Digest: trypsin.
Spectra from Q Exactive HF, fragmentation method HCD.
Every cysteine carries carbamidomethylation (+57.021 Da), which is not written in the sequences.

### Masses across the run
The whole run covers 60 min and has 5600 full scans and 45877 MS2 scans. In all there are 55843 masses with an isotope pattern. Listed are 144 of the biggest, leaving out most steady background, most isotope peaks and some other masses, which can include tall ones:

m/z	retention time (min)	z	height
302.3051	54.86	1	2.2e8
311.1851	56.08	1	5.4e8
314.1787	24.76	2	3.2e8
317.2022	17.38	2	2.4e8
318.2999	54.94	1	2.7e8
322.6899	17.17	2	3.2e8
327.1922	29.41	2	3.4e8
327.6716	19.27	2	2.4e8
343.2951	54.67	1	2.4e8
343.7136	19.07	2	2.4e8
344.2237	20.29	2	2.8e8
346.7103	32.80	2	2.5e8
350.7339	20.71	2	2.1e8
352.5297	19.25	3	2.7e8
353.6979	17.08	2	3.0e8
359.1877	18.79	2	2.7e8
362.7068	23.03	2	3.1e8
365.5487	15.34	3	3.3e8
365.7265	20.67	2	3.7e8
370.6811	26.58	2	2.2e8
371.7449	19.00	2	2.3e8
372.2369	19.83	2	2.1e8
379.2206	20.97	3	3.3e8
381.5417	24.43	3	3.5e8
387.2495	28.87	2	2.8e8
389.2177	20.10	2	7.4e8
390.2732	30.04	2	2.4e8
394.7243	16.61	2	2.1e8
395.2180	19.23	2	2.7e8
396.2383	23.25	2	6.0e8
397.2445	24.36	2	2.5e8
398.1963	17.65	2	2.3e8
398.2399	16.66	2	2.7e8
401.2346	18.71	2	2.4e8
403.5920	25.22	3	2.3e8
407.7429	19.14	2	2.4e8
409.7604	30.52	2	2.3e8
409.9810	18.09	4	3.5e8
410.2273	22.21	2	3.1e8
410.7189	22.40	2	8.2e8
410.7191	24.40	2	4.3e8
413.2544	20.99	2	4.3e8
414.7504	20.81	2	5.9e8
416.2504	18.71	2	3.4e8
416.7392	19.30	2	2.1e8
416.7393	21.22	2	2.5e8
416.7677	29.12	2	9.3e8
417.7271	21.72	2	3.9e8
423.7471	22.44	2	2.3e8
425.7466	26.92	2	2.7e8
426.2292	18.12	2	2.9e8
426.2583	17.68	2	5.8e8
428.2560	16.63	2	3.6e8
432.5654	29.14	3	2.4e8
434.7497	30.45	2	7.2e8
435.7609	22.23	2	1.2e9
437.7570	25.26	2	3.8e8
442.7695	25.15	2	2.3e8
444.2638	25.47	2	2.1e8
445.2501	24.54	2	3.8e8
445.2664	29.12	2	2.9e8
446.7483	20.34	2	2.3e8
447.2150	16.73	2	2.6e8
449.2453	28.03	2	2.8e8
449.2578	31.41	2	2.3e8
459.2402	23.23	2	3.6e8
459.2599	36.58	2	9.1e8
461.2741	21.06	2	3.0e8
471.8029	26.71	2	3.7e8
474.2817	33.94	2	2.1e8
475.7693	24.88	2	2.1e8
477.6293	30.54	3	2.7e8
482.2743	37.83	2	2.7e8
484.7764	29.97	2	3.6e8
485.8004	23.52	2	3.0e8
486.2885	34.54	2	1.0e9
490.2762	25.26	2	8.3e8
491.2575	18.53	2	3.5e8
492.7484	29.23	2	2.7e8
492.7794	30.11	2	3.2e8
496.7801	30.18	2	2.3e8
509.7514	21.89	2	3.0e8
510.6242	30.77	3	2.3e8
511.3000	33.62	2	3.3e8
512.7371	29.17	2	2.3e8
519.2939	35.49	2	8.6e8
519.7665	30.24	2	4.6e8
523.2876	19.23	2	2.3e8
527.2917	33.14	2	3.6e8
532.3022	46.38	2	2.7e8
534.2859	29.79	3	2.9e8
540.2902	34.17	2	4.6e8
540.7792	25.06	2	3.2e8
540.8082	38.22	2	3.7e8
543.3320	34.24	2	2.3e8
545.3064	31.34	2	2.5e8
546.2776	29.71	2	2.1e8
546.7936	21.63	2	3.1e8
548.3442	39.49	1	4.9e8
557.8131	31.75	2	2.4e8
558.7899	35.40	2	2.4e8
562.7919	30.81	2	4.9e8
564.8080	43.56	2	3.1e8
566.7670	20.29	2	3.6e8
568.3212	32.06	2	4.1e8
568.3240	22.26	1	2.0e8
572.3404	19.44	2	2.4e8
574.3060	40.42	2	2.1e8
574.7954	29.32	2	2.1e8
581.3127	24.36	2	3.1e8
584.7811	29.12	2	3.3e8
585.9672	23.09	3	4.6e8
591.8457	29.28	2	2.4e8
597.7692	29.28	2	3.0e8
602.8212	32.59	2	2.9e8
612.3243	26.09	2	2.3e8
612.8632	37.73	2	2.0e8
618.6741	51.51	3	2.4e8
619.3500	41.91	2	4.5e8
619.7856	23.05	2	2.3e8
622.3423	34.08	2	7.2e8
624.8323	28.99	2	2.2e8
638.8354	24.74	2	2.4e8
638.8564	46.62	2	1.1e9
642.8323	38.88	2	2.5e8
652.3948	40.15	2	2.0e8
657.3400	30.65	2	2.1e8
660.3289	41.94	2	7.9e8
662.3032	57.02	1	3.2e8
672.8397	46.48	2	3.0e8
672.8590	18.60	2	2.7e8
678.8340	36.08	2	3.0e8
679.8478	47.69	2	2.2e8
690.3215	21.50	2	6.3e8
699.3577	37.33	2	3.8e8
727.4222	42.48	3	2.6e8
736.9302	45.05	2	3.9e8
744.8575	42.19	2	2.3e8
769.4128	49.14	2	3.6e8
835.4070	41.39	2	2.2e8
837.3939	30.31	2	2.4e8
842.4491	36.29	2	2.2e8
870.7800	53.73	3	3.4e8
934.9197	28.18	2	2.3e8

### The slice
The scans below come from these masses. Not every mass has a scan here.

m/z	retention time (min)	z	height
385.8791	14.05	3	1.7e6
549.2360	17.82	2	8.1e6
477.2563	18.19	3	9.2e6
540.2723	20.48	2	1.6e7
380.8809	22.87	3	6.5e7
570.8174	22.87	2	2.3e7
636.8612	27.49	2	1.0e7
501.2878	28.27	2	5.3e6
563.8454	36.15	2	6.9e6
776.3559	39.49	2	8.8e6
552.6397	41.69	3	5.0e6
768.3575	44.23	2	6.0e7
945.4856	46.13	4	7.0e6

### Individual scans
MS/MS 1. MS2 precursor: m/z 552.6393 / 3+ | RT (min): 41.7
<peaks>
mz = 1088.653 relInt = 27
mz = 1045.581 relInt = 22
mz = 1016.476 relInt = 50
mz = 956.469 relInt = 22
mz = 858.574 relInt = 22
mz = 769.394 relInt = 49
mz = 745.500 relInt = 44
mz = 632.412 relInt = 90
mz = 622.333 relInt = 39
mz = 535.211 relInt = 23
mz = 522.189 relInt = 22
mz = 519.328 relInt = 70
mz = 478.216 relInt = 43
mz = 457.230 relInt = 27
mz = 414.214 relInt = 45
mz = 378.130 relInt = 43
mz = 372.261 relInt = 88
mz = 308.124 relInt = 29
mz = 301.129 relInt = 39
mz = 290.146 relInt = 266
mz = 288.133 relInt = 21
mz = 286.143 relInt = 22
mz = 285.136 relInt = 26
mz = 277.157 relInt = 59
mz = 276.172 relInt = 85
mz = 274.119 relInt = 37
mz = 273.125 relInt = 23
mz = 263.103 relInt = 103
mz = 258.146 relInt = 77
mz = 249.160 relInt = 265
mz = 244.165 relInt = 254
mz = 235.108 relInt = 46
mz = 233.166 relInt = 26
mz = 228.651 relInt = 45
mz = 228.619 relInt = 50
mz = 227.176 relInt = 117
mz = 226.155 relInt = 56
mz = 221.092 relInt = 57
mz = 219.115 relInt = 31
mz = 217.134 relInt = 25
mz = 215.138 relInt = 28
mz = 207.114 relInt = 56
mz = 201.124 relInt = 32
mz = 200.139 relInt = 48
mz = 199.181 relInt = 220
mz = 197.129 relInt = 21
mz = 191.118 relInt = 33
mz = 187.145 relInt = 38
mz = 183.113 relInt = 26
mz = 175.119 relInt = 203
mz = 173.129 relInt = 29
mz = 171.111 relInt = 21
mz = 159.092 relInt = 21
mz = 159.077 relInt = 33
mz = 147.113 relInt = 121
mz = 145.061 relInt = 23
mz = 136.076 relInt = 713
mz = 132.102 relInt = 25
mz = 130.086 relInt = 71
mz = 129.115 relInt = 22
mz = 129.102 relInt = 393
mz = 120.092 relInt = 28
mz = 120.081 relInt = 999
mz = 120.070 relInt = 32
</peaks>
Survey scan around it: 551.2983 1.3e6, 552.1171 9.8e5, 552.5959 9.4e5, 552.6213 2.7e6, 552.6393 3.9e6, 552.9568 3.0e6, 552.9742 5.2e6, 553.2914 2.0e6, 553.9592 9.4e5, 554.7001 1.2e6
Annotation: y1+ +K (147.113), y2+ +P (244.165), y3+ +K (372.261), y4+ +F (519.328), y5+ +L (632.412), y6+ +L (745.500), y7+ +L (858.574), b2+ +IY (277.157), y1-H2O+ (129.102), y1-NH3+ (130.086), y2-H2O+ (226.155), a2+ (249.160), internal-GS (145.061), internal-LL-CO (199.181), internal-SF-CO (207.114), internal-YG (221.092), internal-LL (227.176), internal-SF (235.108), internal-FD (263.103), internal-FK (276.172), internal-YGS (308.124), internal-FDD (378.130), internal-DDLL (457.230), imm F (120.081), imm Y (136.076)
Rank 1: IYGSFDDLLLFKPK
Chance of being right: 99%
Also possible: none close

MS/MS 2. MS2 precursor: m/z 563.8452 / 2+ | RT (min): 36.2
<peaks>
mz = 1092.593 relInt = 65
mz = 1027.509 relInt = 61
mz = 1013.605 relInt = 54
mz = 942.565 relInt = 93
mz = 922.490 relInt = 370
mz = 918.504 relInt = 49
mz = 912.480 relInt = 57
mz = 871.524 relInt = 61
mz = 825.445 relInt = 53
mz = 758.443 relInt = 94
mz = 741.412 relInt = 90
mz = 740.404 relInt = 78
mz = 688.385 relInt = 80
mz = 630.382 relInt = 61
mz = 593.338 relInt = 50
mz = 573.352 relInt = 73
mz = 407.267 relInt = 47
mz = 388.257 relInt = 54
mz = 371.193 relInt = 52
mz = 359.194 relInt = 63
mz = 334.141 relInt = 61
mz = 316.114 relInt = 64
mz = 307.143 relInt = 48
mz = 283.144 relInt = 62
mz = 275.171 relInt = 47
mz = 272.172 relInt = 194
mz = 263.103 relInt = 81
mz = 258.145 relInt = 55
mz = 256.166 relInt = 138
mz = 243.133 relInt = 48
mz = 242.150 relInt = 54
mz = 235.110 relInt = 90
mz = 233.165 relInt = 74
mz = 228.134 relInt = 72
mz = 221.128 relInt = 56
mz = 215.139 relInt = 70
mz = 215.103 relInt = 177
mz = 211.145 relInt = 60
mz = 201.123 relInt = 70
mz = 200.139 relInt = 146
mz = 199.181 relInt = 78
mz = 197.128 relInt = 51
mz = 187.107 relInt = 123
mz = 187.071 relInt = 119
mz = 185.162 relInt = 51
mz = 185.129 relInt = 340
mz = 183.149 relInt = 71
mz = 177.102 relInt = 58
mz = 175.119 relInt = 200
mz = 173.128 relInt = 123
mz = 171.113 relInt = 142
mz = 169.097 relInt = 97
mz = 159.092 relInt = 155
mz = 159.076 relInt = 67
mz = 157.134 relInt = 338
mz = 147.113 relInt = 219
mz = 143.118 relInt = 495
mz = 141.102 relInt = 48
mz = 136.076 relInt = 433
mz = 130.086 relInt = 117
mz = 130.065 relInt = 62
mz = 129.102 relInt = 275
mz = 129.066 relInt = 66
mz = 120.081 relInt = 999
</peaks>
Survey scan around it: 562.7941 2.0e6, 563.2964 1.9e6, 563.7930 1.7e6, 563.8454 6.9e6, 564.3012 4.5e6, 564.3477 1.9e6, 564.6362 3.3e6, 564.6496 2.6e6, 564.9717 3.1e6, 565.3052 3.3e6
Annotation: y1+ +K (147.113), y2+ +Q (275.171), y3+ +L (388.257), y5+ +EL (630.382), y6+ +Q (758.443), y7+ +L (871.524), y8+ +A (942.565), y9+ +A (1013.605), b2+ +LA (185.129), b3+ +A (256.166), y1-H2O+ (129.102), y1-NH3+ (130.086), y2-NH3+ (258.145), y6-NH3+ (741.412), a2+ (157.134), internal-LQE (371.193)
Rank 1: LAALQELLQK
Chance of being right: 99%
Also possible: none close
Further peaks fit a co-eluting peptide: AVGEELGIPHDLVWR, charge 3, m/z 564.30; its peaks: b2+ (171.113), y1+ (175.119), b3+ (228.134), y4+ (573.352), y7+ (922.490), y9+ (1092.593)

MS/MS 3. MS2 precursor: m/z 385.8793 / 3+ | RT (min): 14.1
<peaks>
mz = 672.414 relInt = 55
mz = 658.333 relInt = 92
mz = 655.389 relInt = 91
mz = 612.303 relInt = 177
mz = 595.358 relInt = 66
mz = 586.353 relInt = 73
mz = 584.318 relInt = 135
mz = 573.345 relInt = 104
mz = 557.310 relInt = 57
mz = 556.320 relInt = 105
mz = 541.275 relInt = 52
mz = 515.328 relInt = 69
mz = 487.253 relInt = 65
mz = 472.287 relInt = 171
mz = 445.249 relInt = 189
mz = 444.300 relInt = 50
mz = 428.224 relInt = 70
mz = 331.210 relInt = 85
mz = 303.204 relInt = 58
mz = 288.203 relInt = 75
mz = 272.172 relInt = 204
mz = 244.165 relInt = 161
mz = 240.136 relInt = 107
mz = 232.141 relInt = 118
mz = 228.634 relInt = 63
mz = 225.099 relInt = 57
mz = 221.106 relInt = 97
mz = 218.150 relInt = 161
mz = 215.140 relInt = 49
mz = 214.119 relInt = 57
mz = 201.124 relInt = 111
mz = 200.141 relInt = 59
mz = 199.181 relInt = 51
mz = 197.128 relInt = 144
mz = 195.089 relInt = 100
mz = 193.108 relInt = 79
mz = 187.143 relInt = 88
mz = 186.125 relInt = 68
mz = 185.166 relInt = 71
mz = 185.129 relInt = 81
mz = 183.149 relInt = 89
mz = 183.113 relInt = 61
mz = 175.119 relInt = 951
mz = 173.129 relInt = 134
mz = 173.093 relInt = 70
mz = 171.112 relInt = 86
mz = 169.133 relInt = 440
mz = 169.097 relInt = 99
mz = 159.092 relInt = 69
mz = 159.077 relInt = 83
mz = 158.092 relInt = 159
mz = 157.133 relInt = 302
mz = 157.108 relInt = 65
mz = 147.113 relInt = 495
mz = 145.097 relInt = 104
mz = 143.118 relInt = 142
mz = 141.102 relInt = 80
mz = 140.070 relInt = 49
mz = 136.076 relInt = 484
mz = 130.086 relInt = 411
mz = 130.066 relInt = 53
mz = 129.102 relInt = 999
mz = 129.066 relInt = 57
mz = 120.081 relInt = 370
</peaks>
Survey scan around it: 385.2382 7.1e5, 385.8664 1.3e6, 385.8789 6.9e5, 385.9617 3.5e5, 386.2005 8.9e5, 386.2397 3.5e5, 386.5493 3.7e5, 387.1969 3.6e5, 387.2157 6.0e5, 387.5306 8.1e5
Annotation: y1+ +R (175.119), y2+ +G (232.141), y3+ +V (331.210), y4+ +N (445.249), b5+ (541.275), b6+ +A (612.303), y1-H2O+ (157.108), y1-NH3+ (158.092), y4-NH3+ (428.224), a2+ (159.077), a6+ (584.318)
Rank 1: DARPTAVNVGR
Chance of being right: 99%
Also possible: none close

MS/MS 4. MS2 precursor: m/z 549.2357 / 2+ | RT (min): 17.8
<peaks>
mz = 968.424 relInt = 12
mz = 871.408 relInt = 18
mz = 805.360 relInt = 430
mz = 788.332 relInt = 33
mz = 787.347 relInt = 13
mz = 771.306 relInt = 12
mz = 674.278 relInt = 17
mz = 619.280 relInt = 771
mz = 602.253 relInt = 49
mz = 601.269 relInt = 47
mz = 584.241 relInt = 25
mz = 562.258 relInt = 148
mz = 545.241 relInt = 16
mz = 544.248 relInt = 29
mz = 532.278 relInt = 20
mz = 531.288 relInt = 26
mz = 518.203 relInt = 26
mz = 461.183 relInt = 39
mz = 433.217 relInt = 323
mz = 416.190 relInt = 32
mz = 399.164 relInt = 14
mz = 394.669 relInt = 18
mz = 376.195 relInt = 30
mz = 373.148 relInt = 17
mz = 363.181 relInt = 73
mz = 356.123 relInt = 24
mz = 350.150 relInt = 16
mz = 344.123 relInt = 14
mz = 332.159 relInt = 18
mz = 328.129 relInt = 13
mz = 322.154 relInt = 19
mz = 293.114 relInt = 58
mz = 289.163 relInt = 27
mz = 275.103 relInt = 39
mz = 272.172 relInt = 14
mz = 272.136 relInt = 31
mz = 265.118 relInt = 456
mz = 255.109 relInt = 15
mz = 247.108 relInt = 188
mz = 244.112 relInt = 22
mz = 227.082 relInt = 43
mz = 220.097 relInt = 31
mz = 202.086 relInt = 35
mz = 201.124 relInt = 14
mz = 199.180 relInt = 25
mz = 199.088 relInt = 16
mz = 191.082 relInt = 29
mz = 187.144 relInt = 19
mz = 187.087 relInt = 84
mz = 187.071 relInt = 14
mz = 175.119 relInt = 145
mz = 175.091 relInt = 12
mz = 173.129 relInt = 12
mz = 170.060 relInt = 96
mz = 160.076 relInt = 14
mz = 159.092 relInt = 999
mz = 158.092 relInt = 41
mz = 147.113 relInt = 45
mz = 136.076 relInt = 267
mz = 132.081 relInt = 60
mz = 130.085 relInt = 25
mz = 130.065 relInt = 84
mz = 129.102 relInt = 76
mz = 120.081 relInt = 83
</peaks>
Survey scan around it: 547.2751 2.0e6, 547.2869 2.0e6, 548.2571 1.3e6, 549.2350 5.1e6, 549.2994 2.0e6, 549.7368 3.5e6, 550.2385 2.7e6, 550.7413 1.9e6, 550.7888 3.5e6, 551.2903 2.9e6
Annotation: y1+ +R (175.119), y2+ +N (289.163), y3+ +S (376.195), y4+ +G (433.217), y5+ +E (562.258), y6+ +G (619.280), y7+ +W (805.360), y8+ +Y (968.424), b2+ +EY (293.114), y1-NH3+ (158.092), y2-NH3+ (272.136), y4-NH3+ (416.190), y5-H2O+ (544.248), y6-H2O+ (601.269), y6-NH3+ (602.253), y7-H2O+ (787.347), y7-NH3+ (788.332), y7-NH3++ (394.669), b2-H2O+ (275.103), b3-H2O+ (461.183), b4-H2O+ (518.203), a2+ (265.118), internal-GE (187.071), internal-YW-CO (322.154), internal-YW (350.150), internal-WGE (373.148), imm Y (136.076), imm W (159.092)
Rank 1: EYWGEGSNR
Chance of being right: 99%
Also possible: none close

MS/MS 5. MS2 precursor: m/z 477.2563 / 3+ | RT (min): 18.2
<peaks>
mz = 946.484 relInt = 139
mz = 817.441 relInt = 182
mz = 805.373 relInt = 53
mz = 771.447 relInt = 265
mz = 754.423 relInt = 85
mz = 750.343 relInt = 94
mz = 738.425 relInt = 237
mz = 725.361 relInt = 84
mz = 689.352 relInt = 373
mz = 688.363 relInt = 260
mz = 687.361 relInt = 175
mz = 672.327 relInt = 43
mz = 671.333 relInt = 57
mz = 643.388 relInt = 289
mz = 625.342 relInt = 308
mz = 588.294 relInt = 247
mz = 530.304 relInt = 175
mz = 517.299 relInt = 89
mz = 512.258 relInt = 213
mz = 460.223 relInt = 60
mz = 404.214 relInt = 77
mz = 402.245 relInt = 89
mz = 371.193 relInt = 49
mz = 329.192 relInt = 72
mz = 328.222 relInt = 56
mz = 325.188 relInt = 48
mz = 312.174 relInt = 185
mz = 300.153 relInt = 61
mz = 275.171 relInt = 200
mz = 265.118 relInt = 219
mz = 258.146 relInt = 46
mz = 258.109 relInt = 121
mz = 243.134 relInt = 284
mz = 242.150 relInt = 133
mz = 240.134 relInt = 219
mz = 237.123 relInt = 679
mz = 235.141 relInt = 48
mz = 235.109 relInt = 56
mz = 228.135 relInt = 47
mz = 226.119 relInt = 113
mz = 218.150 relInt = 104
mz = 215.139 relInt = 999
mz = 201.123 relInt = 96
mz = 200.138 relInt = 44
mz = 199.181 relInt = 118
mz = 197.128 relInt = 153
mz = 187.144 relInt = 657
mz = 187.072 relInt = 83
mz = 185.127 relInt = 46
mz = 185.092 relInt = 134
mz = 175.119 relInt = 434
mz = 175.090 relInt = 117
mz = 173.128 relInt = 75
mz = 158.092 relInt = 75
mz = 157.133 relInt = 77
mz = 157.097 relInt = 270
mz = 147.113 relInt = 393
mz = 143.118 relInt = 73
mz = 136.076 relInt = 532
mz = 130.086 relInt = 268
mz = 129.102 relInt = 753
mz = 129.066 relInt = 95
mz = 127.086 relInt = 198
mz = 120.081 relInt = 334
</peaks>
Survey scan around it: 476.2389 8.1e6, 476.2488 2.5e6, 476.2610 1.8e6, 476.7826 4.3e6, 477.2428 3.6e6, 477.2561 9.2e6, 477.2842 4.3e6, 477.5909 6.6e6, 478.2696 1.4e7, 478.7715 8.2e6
Annotation: y1+ +K (147.113), y2+ +A (218.150), y3+ +G (275.171), y4+ +E (404.214), y5+ +I (517.299), y7+ +GD (689.352), y8+ +K (817.441), y9+ +E (946.484), b2+ +LE (243.134), b3+ +G (300.153), b4+ +A (371.193), y1-H2O+ (129.102), y1-NH3+ (130.086), y2-H2O+ (200.138), y2-NH3+ (201.123), y3-NH3+ (258.146), y7-H2O+ (671.333), y7-NH3+ (672.327), a2+ (215.139), internal-GAL (242.150), internal-EGA (258.109)
Rank 1: LEGALEKGDIEGAK
Chance of being right: 99%
Also possible: none close

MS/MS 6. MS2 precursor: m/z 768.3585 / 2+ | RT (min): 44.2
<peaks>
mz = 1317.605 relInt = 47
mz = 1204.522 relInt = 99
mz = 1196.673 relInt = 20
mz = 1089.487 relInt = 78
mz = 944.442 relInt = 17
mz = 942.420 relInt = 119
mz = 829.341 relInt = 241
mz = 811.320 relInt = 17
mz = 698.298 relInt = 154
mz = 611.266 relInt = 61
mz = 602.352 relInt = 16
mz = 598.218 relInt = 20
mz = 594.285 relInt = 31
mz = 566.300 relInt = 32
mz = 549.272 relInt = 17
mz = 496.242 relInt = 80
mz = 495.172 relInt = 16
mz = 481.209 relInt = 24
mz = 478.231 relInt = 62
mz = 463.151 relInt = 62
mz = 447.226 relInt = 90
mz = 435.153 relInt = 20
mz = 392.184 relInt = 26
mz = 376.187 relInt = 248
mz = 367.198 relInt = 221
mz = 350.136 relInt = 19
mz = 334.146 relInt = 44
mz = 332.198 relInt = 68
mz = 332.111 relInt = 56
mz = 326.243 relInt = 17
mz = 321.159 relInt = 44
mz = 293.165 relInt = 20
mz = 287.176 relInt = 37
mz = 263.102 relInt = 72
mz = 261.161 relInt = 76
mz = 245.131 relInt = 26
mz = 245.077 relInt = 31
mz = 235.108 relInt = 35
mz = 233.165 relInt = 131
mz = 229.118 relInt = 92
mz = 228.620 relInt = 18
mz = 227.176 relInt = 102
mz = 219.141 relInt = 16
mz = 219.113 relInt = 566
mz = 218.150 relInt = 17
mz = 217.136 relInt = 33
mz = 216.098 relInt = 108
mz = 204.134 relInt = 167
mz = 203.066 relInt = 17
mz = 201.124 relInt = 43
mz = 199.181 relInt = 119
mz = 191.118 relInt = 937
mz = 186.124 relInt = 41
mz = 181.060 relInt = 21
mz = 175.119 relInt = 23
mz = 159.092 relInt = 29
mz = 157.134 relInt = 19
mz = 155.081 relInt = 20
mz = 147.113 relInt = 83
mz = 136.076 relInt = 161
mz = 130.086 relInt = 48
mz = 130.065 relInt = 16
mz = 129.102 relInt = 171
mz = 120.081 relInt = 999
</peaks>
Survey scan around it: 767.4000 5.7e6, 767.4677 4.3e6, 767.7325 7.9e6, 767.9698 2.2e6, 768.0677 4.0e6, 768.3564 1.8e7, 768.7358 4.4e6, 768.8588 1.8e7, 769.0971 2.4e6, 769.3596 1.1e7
Annotation: y1+ +K (147.113), y2+ +G (204.134), y3+ +Y (367.198), y4+ +E (496.242), y5+ +D (611.266), y6+ +S (698.298), y7+ +M (829.341), y8+ +I (942.420), y9+ +F (1089.487), y10+ +D (1204.522), y11+ +L (1317.605), b2+ +AF (219.113), b3+ +L (332.198), b4+ +D (447.226), b5+ +F (594.285), y1-H2O+ (129.102), y1-NH3+ (130.086), y2-H2O+ (186.124), y4-H2O+ (478.231), y7-H2O+ (811.320), a2+ (191.118), a5+ (566.300), internal-LD-CO (201.124), internal-SD (203.066), internal-IM-CO (217.136), internal-LD (229.118), internal-FL-CO (233.165), internal-DF-CO (235.108), internal-DE (245.077), internal-IM (245.131), internal-FL (261.161), internal-DF (263.102), internal-SDE (332.111), internal-EYG (350.136), internal-FLD (376.187), internal-MSDE (463.151), internal-SDEY (495.172), imm F (120.081), imm Y (136.076)
Rank 1: AFLDFIMSDEYGK
Chance of being right: 99%
Also possible: none close

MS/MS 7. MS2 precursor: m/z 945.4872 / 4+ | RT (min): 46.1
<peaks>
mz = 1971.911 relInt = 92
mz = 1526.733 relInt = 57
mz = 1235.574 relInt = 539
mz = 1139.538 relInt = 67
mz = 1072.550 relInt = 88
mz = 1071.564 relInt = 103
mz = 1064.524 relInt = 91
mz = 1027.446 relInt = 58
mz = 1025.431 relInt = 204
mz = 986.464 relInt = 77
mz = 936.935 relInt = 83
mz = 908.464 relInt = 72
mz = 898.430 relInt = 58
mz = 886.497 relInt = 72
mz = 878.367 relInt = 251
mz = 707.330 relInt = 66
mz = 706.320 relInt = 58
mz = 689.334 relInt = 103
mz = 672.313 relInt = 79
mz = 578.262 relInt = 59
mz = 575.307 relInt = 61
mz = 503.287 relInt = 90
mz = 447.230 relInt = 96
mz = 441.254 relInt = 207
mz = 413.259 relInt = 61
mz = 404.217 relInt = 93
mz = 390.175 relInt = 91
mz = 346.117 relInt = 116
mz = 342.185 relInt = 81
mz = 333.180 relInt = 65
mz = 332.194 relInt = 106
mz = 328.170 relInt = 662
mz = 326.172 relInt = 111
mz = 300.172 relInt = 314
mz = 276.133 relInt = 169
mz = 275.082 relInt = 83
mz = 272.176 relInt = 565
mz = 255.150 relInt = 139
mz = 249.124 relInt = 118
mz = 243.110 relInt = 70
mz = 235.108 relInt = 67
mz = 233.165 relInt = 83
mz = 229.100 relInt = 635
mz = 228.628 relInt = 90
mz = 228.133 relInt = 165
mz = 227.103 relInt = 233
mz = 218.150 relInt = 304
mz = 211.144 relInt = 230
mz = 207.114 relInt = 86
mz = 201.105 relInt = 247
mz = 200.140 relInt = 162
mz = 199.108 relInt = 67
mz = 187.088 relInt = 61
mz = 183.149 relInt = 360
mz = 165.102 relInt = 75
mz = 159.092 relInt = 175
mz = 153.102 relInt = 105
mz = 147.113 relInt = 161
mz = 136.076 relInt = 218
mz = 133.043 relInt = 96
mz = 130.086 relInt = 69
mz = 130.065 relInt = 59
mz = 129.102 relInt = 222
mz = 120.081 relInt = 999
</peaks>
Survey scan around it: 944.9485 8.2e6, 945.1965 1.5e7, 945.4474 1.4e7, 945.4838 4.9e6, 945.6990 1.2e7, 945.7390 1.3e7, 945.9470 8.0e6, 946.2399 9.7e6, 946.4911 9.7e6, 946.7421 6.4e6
Annotation: y1+ +K (147.113), y2+ +A (218.150), y3+ +D (333.180), y4+ +A (404.217), y5+ +V (503.287), y9+ (886.497), b2+ +WI (300.172), b4+ +FQ (575.307), b5+ +N (689.334), y1-H2O+ (129.102), y1-NH3+ (130.086), y2-H2O+ (200.140), b5-NH3+ (672.313), a2+ (272.176), internal-PEV (326.172), imm F (120.081), imm Y (136.076), imm W (159.092)
Rank 1: WIFQNPEVSFLNINVSEFHAYKLDGVQVVADAK with an M+1 precursor
Chance of being right: 85%
Also possible: none close

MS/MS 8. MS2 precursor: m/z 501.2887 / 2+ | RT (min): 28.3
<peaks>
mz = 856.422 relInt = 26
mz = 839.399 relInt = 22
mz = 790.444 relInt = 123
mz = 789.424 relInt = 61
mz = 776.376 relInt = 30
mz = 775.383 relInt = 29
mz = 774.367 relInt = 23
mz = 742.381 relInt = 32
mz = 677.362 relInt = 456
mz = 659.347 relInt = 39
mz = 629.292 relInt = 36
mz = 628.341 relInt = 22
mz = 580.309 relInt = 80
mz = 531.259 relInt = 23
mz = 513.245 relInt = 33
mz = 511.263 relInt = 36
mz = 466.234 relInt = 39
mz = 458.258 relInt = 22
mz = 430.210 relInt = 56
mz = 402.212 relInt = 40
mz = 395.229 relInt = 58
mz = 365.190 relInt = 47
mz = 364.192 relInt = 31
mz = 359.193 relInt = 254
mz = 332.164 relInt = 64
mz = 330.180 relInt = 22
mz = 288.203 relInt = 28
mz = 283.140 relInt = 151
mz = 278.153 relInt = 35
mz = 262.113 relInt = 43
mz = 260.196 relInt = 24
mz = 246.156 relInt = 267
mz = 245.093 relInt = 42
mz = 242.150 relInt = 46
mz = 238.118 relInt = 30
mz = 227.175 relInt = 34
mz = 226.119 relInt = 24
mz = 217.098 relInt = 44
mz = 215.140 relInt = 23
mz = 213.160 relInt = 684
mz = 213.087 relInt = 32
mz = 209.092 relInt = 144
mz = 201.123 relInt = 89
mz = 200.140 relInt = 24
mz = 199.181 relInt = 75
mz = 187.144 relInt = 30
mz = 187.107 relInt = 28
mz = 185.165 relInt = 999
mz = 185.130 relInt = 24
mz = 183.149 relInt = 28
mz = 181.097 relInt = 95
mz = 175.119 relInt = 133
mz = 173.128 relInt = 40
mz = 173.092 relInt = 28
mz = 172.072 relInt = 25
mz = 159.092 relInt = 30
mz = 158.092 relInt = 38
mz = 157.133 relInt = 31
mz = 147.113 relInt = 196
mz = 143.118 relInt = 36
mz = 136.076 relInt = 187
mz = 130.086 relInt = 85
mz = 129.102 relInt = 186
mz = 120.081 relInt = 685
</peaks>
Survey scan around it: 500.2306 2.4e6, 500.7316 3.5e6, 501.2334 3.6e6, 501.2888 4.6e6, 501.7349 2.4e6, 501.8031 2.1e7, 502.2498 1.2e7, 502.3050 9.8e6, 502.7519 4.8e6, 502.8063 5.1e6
Annotation: y1+ +K (147.113), y3+ +PD (359.193), y4+ +V (458.258), y7+ +SIM (789.424), b2+ +IV (213.160), y1-H2O+ (129.102), y1-NH3+ (130.086), a2+ (185.165), internal-SIM (332.164)
Rank 1: IVSIMVPDK
Chance of being right: 85%
Also possible: VIEAMTPIK, 5%
The evidence is split between these peptides.

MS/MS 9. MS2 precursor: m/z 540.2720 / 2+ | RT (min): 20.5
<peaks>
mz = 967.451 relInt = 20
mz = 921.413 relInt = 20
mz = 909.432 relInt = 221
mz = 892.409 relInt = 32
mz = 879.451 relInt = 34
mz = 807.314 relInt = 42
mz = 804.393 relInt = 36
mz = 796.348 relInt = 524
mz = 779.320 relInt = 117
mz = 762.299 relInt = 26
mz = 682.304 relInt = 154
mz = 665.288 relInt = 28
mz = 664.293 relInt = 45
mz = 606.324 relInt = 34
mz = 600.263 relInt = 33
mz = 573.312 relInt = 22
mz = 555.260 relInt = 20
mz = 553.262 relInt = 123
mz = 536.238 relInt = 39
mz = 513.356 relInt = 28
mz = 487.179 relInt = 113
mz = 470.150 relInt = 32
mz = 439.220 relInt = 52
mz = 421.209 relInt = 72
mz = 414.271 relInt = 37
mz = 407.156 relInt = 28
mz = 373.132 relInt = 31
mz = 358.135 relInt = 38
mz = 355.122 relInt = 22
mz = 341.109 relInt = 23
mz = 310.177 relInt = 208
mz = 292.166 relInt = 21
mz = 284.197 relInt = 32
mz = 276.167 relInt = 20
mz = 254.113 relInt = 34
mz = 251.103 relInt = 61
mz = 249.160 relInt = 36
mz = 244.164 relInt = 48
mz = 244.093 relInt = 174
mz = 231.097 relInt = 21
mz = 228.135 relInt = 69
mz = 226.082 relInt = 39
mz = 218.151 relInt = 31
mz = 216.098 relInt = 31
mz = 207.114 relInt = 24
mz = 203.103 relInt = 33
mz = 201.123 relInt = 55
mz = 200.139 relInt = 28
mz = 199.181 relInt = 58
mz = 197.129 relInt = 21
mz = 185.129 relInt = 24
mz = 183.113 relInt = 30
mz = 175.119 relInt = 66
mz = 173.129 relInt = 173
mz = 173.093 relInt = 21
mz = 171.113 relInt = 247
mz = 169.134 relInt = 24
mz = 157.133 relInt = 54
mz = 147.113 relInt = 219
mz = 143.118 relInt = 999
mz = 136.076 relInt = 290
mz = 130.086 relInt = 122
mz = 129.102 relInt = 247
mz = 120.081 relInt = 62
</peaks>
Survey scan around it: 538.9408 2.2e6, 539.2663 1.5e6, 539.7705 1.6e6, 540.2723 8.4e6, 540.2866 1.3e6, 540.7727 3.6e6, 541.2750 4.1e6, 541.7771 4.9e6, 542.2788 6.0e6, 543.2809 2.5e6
Annotation: y1+ +K (147.113), y2+ +Y (310.177), y3+ +E (439.220), y4+ +N (553.262), y5+ +E (682.304), y6+ +N (796.348), y7+ +I (909.432), b2+ +GL (171.113), b3+ +I (284.197), y1-H2O+ (129.102), y1-NH3+ (130.086), y2-H2O+ (292.166), y3-H2O+ (421.209), y4-NH3+ (536.238), y5-H2O+ (664.293), y6-NH3+ (779.320), y7-NH3+ (892.409), a2+ (143.118), internal-IN-CO (200.139), internal-NE-CO (216.098), internal-NE-H2O (226.082), internal-IN (228.135), internal-NE (244.093), internal-NEN (358.135), internal-NEY (407.156), internal-NENE (487.179), imm Y (136.076)
Rank 1: GLINENEYK
Chance of being right: 99%
Also possible: none close

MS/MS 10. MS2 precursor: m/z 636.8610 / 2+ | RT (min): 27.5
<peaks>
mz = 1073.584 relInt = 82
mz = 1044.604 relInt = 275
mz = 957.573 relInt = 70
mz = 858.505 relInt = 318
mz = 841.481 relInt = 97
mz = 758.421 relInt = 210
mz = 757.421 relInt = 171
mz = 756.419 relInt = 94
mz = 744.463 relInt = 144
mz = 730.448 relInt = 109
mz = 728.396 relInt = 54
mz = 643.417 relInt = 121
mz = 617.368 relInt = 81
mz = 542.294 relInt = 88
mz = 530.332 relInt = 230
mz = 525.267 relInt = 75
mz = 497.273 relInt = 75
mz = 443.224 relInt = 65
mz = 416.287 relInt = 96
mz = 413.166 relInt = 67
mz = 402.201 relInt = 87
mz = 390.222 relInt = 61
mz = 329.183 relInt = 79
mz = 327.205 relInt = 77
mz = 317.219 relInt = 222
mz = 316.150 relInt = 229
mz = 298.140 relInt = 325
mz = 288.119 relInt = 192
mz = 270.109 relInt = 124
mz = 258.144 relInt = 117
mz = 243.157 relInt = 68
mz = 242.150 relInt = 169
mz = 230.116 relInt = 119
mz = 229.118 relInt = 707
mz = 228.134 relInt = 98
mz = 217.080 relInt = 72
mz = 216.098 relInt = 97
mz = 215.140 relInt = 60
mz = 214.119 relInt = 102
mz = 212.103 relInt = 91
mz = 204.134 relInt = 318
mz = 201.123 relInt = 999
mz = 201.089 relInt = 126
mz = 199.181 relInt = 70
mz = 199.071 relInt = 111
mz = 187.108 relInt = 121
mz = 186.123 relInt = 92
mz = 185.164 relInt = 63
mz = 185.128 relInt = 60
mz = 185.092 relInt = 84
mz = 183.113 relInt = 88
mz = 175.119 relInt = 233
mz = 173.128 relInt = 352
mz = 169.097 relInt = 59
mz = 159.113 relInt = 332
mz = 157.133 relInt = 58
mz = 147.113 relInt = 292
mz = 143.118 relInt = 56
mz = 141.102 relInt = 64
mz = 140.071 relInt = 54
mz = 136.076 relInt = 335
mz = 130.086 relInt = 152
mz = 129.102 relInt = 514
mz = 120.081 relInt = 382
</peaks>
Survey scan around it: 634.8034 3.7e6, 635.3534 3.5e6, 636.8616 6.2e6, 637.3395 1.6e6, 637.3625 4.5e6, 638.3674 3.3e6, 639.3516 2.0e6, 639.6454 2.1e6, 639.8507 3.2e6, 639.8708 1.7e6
Annotation: y1+ +K (147.113), y2+ +G (204.134), y3+ +L (317.219), y4+ +V (416.287), y5+ +N (530.332), y6+ +I (643.417), y7+ +T (744.463), y8+ +N (858.505), y9+ +V (957.573), y10+ +S (1044.604), b2+ +VE (229.118), b3+ +S (316.150), y1-H2O+ (129.102), y1-NH3+ (130.086), y2-H2O+ (186.123), y2-NH3+ (187.108), y8-NH3+ (841.481), b3-H2O+ (298.140), a2+ (201.123), internal-ES-H2O (199.071), internal-VN (214.119), internal-TI (215.140), internal-NT (216.098), internal-ES (217.080), internal-IN (228.134), internal-INV (327.205), internal-NTI (329.183), internal-SVNT (402.201), internal-NTIN (443.224)
Rank 1: VESVNTINVLGK
Chance of being right: 99%
Also possible: none close

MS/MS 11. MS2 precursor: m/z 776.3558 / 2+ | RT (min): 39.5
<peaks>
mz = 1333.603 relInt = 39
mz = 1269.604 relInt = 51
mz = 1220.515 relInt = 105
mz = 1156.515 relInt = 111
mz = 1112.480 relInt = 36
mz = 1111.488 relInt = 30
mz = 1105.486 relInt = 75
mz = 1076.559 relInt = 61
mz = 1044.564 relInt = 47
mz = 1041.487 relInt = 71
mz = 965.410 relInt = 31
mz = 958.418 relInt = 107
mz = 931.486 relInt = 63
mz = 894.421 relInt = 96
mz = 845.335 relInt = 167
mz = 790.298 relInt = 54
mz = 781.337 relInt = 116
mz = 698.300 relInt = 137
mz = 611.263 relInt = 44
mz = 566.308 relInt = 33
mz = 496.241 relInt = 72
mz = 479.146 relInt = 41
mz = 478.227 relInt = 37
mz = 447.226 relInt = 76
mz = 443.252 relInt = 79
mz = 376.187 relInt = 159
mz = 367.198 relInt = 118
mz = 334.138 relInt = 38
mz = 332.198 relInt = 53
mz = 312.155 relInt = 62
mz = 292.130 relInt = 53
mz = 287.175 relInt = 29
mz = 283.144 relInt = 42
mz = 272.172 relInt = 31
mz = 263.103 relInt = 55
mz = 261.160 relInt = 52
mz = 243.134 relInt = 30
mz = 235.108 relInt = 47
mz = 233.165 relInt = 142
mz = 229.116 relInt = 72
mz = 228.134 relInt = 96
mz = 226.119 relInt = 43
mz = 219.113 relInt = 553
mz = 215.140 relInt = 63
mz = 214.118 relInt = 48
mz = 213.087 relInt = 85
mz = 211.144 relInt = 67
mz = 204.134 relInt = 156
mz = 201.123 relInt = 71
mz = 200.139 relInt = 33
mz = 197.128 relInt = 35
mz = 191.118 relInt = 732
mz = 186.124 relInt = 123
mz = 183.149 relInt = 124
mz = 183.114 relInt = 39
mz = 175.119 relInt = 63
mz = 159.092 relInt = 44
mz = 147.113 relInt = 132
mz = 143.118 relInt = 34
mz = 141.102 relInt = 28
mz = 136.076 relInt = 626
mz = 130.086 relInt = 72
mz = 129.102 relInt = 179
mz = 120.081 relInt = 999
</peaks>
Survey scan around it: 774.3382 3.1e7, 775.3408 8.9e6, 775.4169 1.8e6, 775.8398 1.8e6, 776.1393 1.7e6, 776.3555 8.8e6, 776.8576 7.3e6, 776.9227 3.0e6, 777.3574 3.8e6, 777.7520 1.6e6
Relative to scan 6, the neutral mass is about 15.99 Da heavier. The peaks in common include scan 6's b3+, b4+, y1+, y2+, y3+, y4+, y5+ and y6+. Moved by the same mass: scan 6's y7+ to 845.335, y8+ to 958.418, y9+ to 1105.486, y10+ to 1220.515, y11+ to 1333.603.
Annotation: y1+ +K (147.113), y2+ +G (204.134), y3+ +Y (367.198), y4+ +E (496.241), y5+ +D (611.263), y6+ +S (698.300), y7+ +M[+15.9949] (845.335), y8+ +I (958.418), y9+ +F (1105.486), y10+ +D (1220.515), y11+ +L (1333.603), b2+ +AF (219.113), b3+ +L (332.198), b4+ +D (447.226), y1-H2O+ (129.102), y1-NH3+ (130.086), y2-H2O+ (186.124), y4-H2O+ (478.227), y7-CH4SO+ (781.337), y8-CH4SO+ (894.421), y9-CH4SO+ (1041.487), y10-CH4SO+ (1156.515), y11-CH4SO+ (1269.604), a2+ (191.118), internal-FL-CO (233.165), internal-DF-CO (235.108), internal-FL (261.160), internal-DF (263.103), internal-FLD (376.187), internal-M[+15.9949]SDE (479.146), imm F (120.081), imm Y (136.076)
Rank 1: AFLDFIM[+15.9949]SDEYGK
Chance of being right: 99%
Also possible: none close

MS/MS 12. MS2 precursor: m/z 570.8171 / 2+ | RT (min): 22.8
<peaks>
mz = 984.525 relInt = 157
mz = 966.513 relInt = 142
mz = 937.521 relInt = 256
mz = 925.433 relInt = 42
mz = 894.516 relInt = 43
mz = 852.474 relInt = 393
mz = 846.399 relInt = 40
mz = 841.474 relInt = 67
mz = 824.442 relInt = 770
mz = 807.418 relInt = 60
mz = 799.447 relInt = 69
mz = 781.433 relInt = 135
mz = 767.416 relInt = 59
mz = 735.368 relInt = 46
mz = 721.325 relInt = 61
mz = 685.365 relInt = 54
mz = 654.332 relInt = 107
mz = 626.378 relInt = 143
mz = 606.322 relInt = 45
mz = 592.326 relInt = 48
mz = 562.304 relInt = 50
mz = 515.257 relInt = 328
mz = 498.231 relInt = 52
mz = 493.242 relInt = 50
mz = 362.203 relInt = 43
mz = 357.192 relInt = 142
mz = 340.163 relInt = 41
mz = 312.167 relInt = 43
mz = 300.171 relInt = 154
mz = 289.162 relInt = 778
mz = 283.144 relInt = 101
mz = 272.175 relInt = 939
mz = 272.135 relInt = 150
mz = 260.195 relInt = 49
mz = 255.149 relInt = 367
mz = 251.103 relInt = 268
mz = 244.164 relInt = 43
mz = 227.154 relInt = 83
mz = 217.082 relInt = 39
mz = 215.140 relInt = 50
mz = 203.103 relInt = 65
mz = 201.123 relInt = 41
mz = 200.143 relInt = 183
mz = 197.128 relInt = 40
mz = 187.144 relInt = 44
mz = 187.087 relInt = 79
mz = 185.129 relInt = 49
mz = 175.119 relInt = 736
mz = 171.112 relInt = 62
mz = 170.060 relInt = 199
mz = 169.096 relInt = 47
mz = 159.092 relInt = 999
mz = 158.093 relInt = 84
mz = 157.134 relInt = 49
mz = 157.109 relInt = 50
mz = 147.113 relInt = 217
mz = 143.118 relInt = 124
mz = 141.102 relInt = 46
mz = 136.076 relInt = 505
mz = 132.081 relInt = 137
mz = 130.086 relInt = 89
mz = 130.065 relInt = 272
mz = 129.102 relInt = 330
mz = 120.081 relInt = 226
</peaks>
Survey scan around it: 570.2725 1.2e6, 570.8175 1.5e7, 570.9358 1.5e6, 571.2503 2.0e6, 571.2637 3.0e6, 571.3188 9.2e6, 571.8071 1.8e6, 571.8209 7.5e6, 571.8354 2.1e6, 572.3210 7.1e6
Annotation: y1+ +R (175.119), y2+ +N (289.162), y4+ +PE (515.257), b2+ +WL (300.171), b3+ +G (357.192), b5+ +IR (626.378), b7+ +PE (852.474), b8+ +N (966.513), y1-H2O+ (157.109), y1-NH3+ (158.093), y2-NH3+ (272.135), y4-NH3+ (498.231), y5-NH3+ (654.332), y6-NH3+ (767.416), y7-NH3+ (824.442), y8-NH3+ (937.521), a2+ (272.175), precursor-NH3++ (562.304), internal-LG-CO (143.118), internal-LG (171.112), imm W (159.092)
Rank 1: WLGIRPENR
Chance of being right: 99%
Also possible: none close

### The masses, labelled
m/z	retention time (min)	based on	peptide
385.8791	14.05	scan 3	DARPTAVNVGR
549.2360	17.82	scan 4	EYWGEGSNR
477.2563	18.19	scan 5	LEGALEKGDIEGAK
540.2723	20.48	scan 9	GLINENEYK
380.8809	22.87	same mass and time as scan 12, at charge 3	WLGIRPENR
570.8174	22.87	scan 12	WLGIRPENR
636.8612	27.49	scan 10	VESVNTINVLGK
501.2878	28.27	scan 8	IVSIMVPDK
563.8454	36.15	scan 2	LAALQELLQK
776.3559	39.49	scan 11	AFLDFIM[+15.9949]SDEYGK
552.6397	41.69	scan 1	IYGSFDDLLLFKPK
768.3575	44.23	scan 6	AFLDFIMSDEYGK
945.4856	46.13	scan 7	WIFQNPEVSFLNINVSEFHAYKLDGVQVVADAK with an M+1 precursor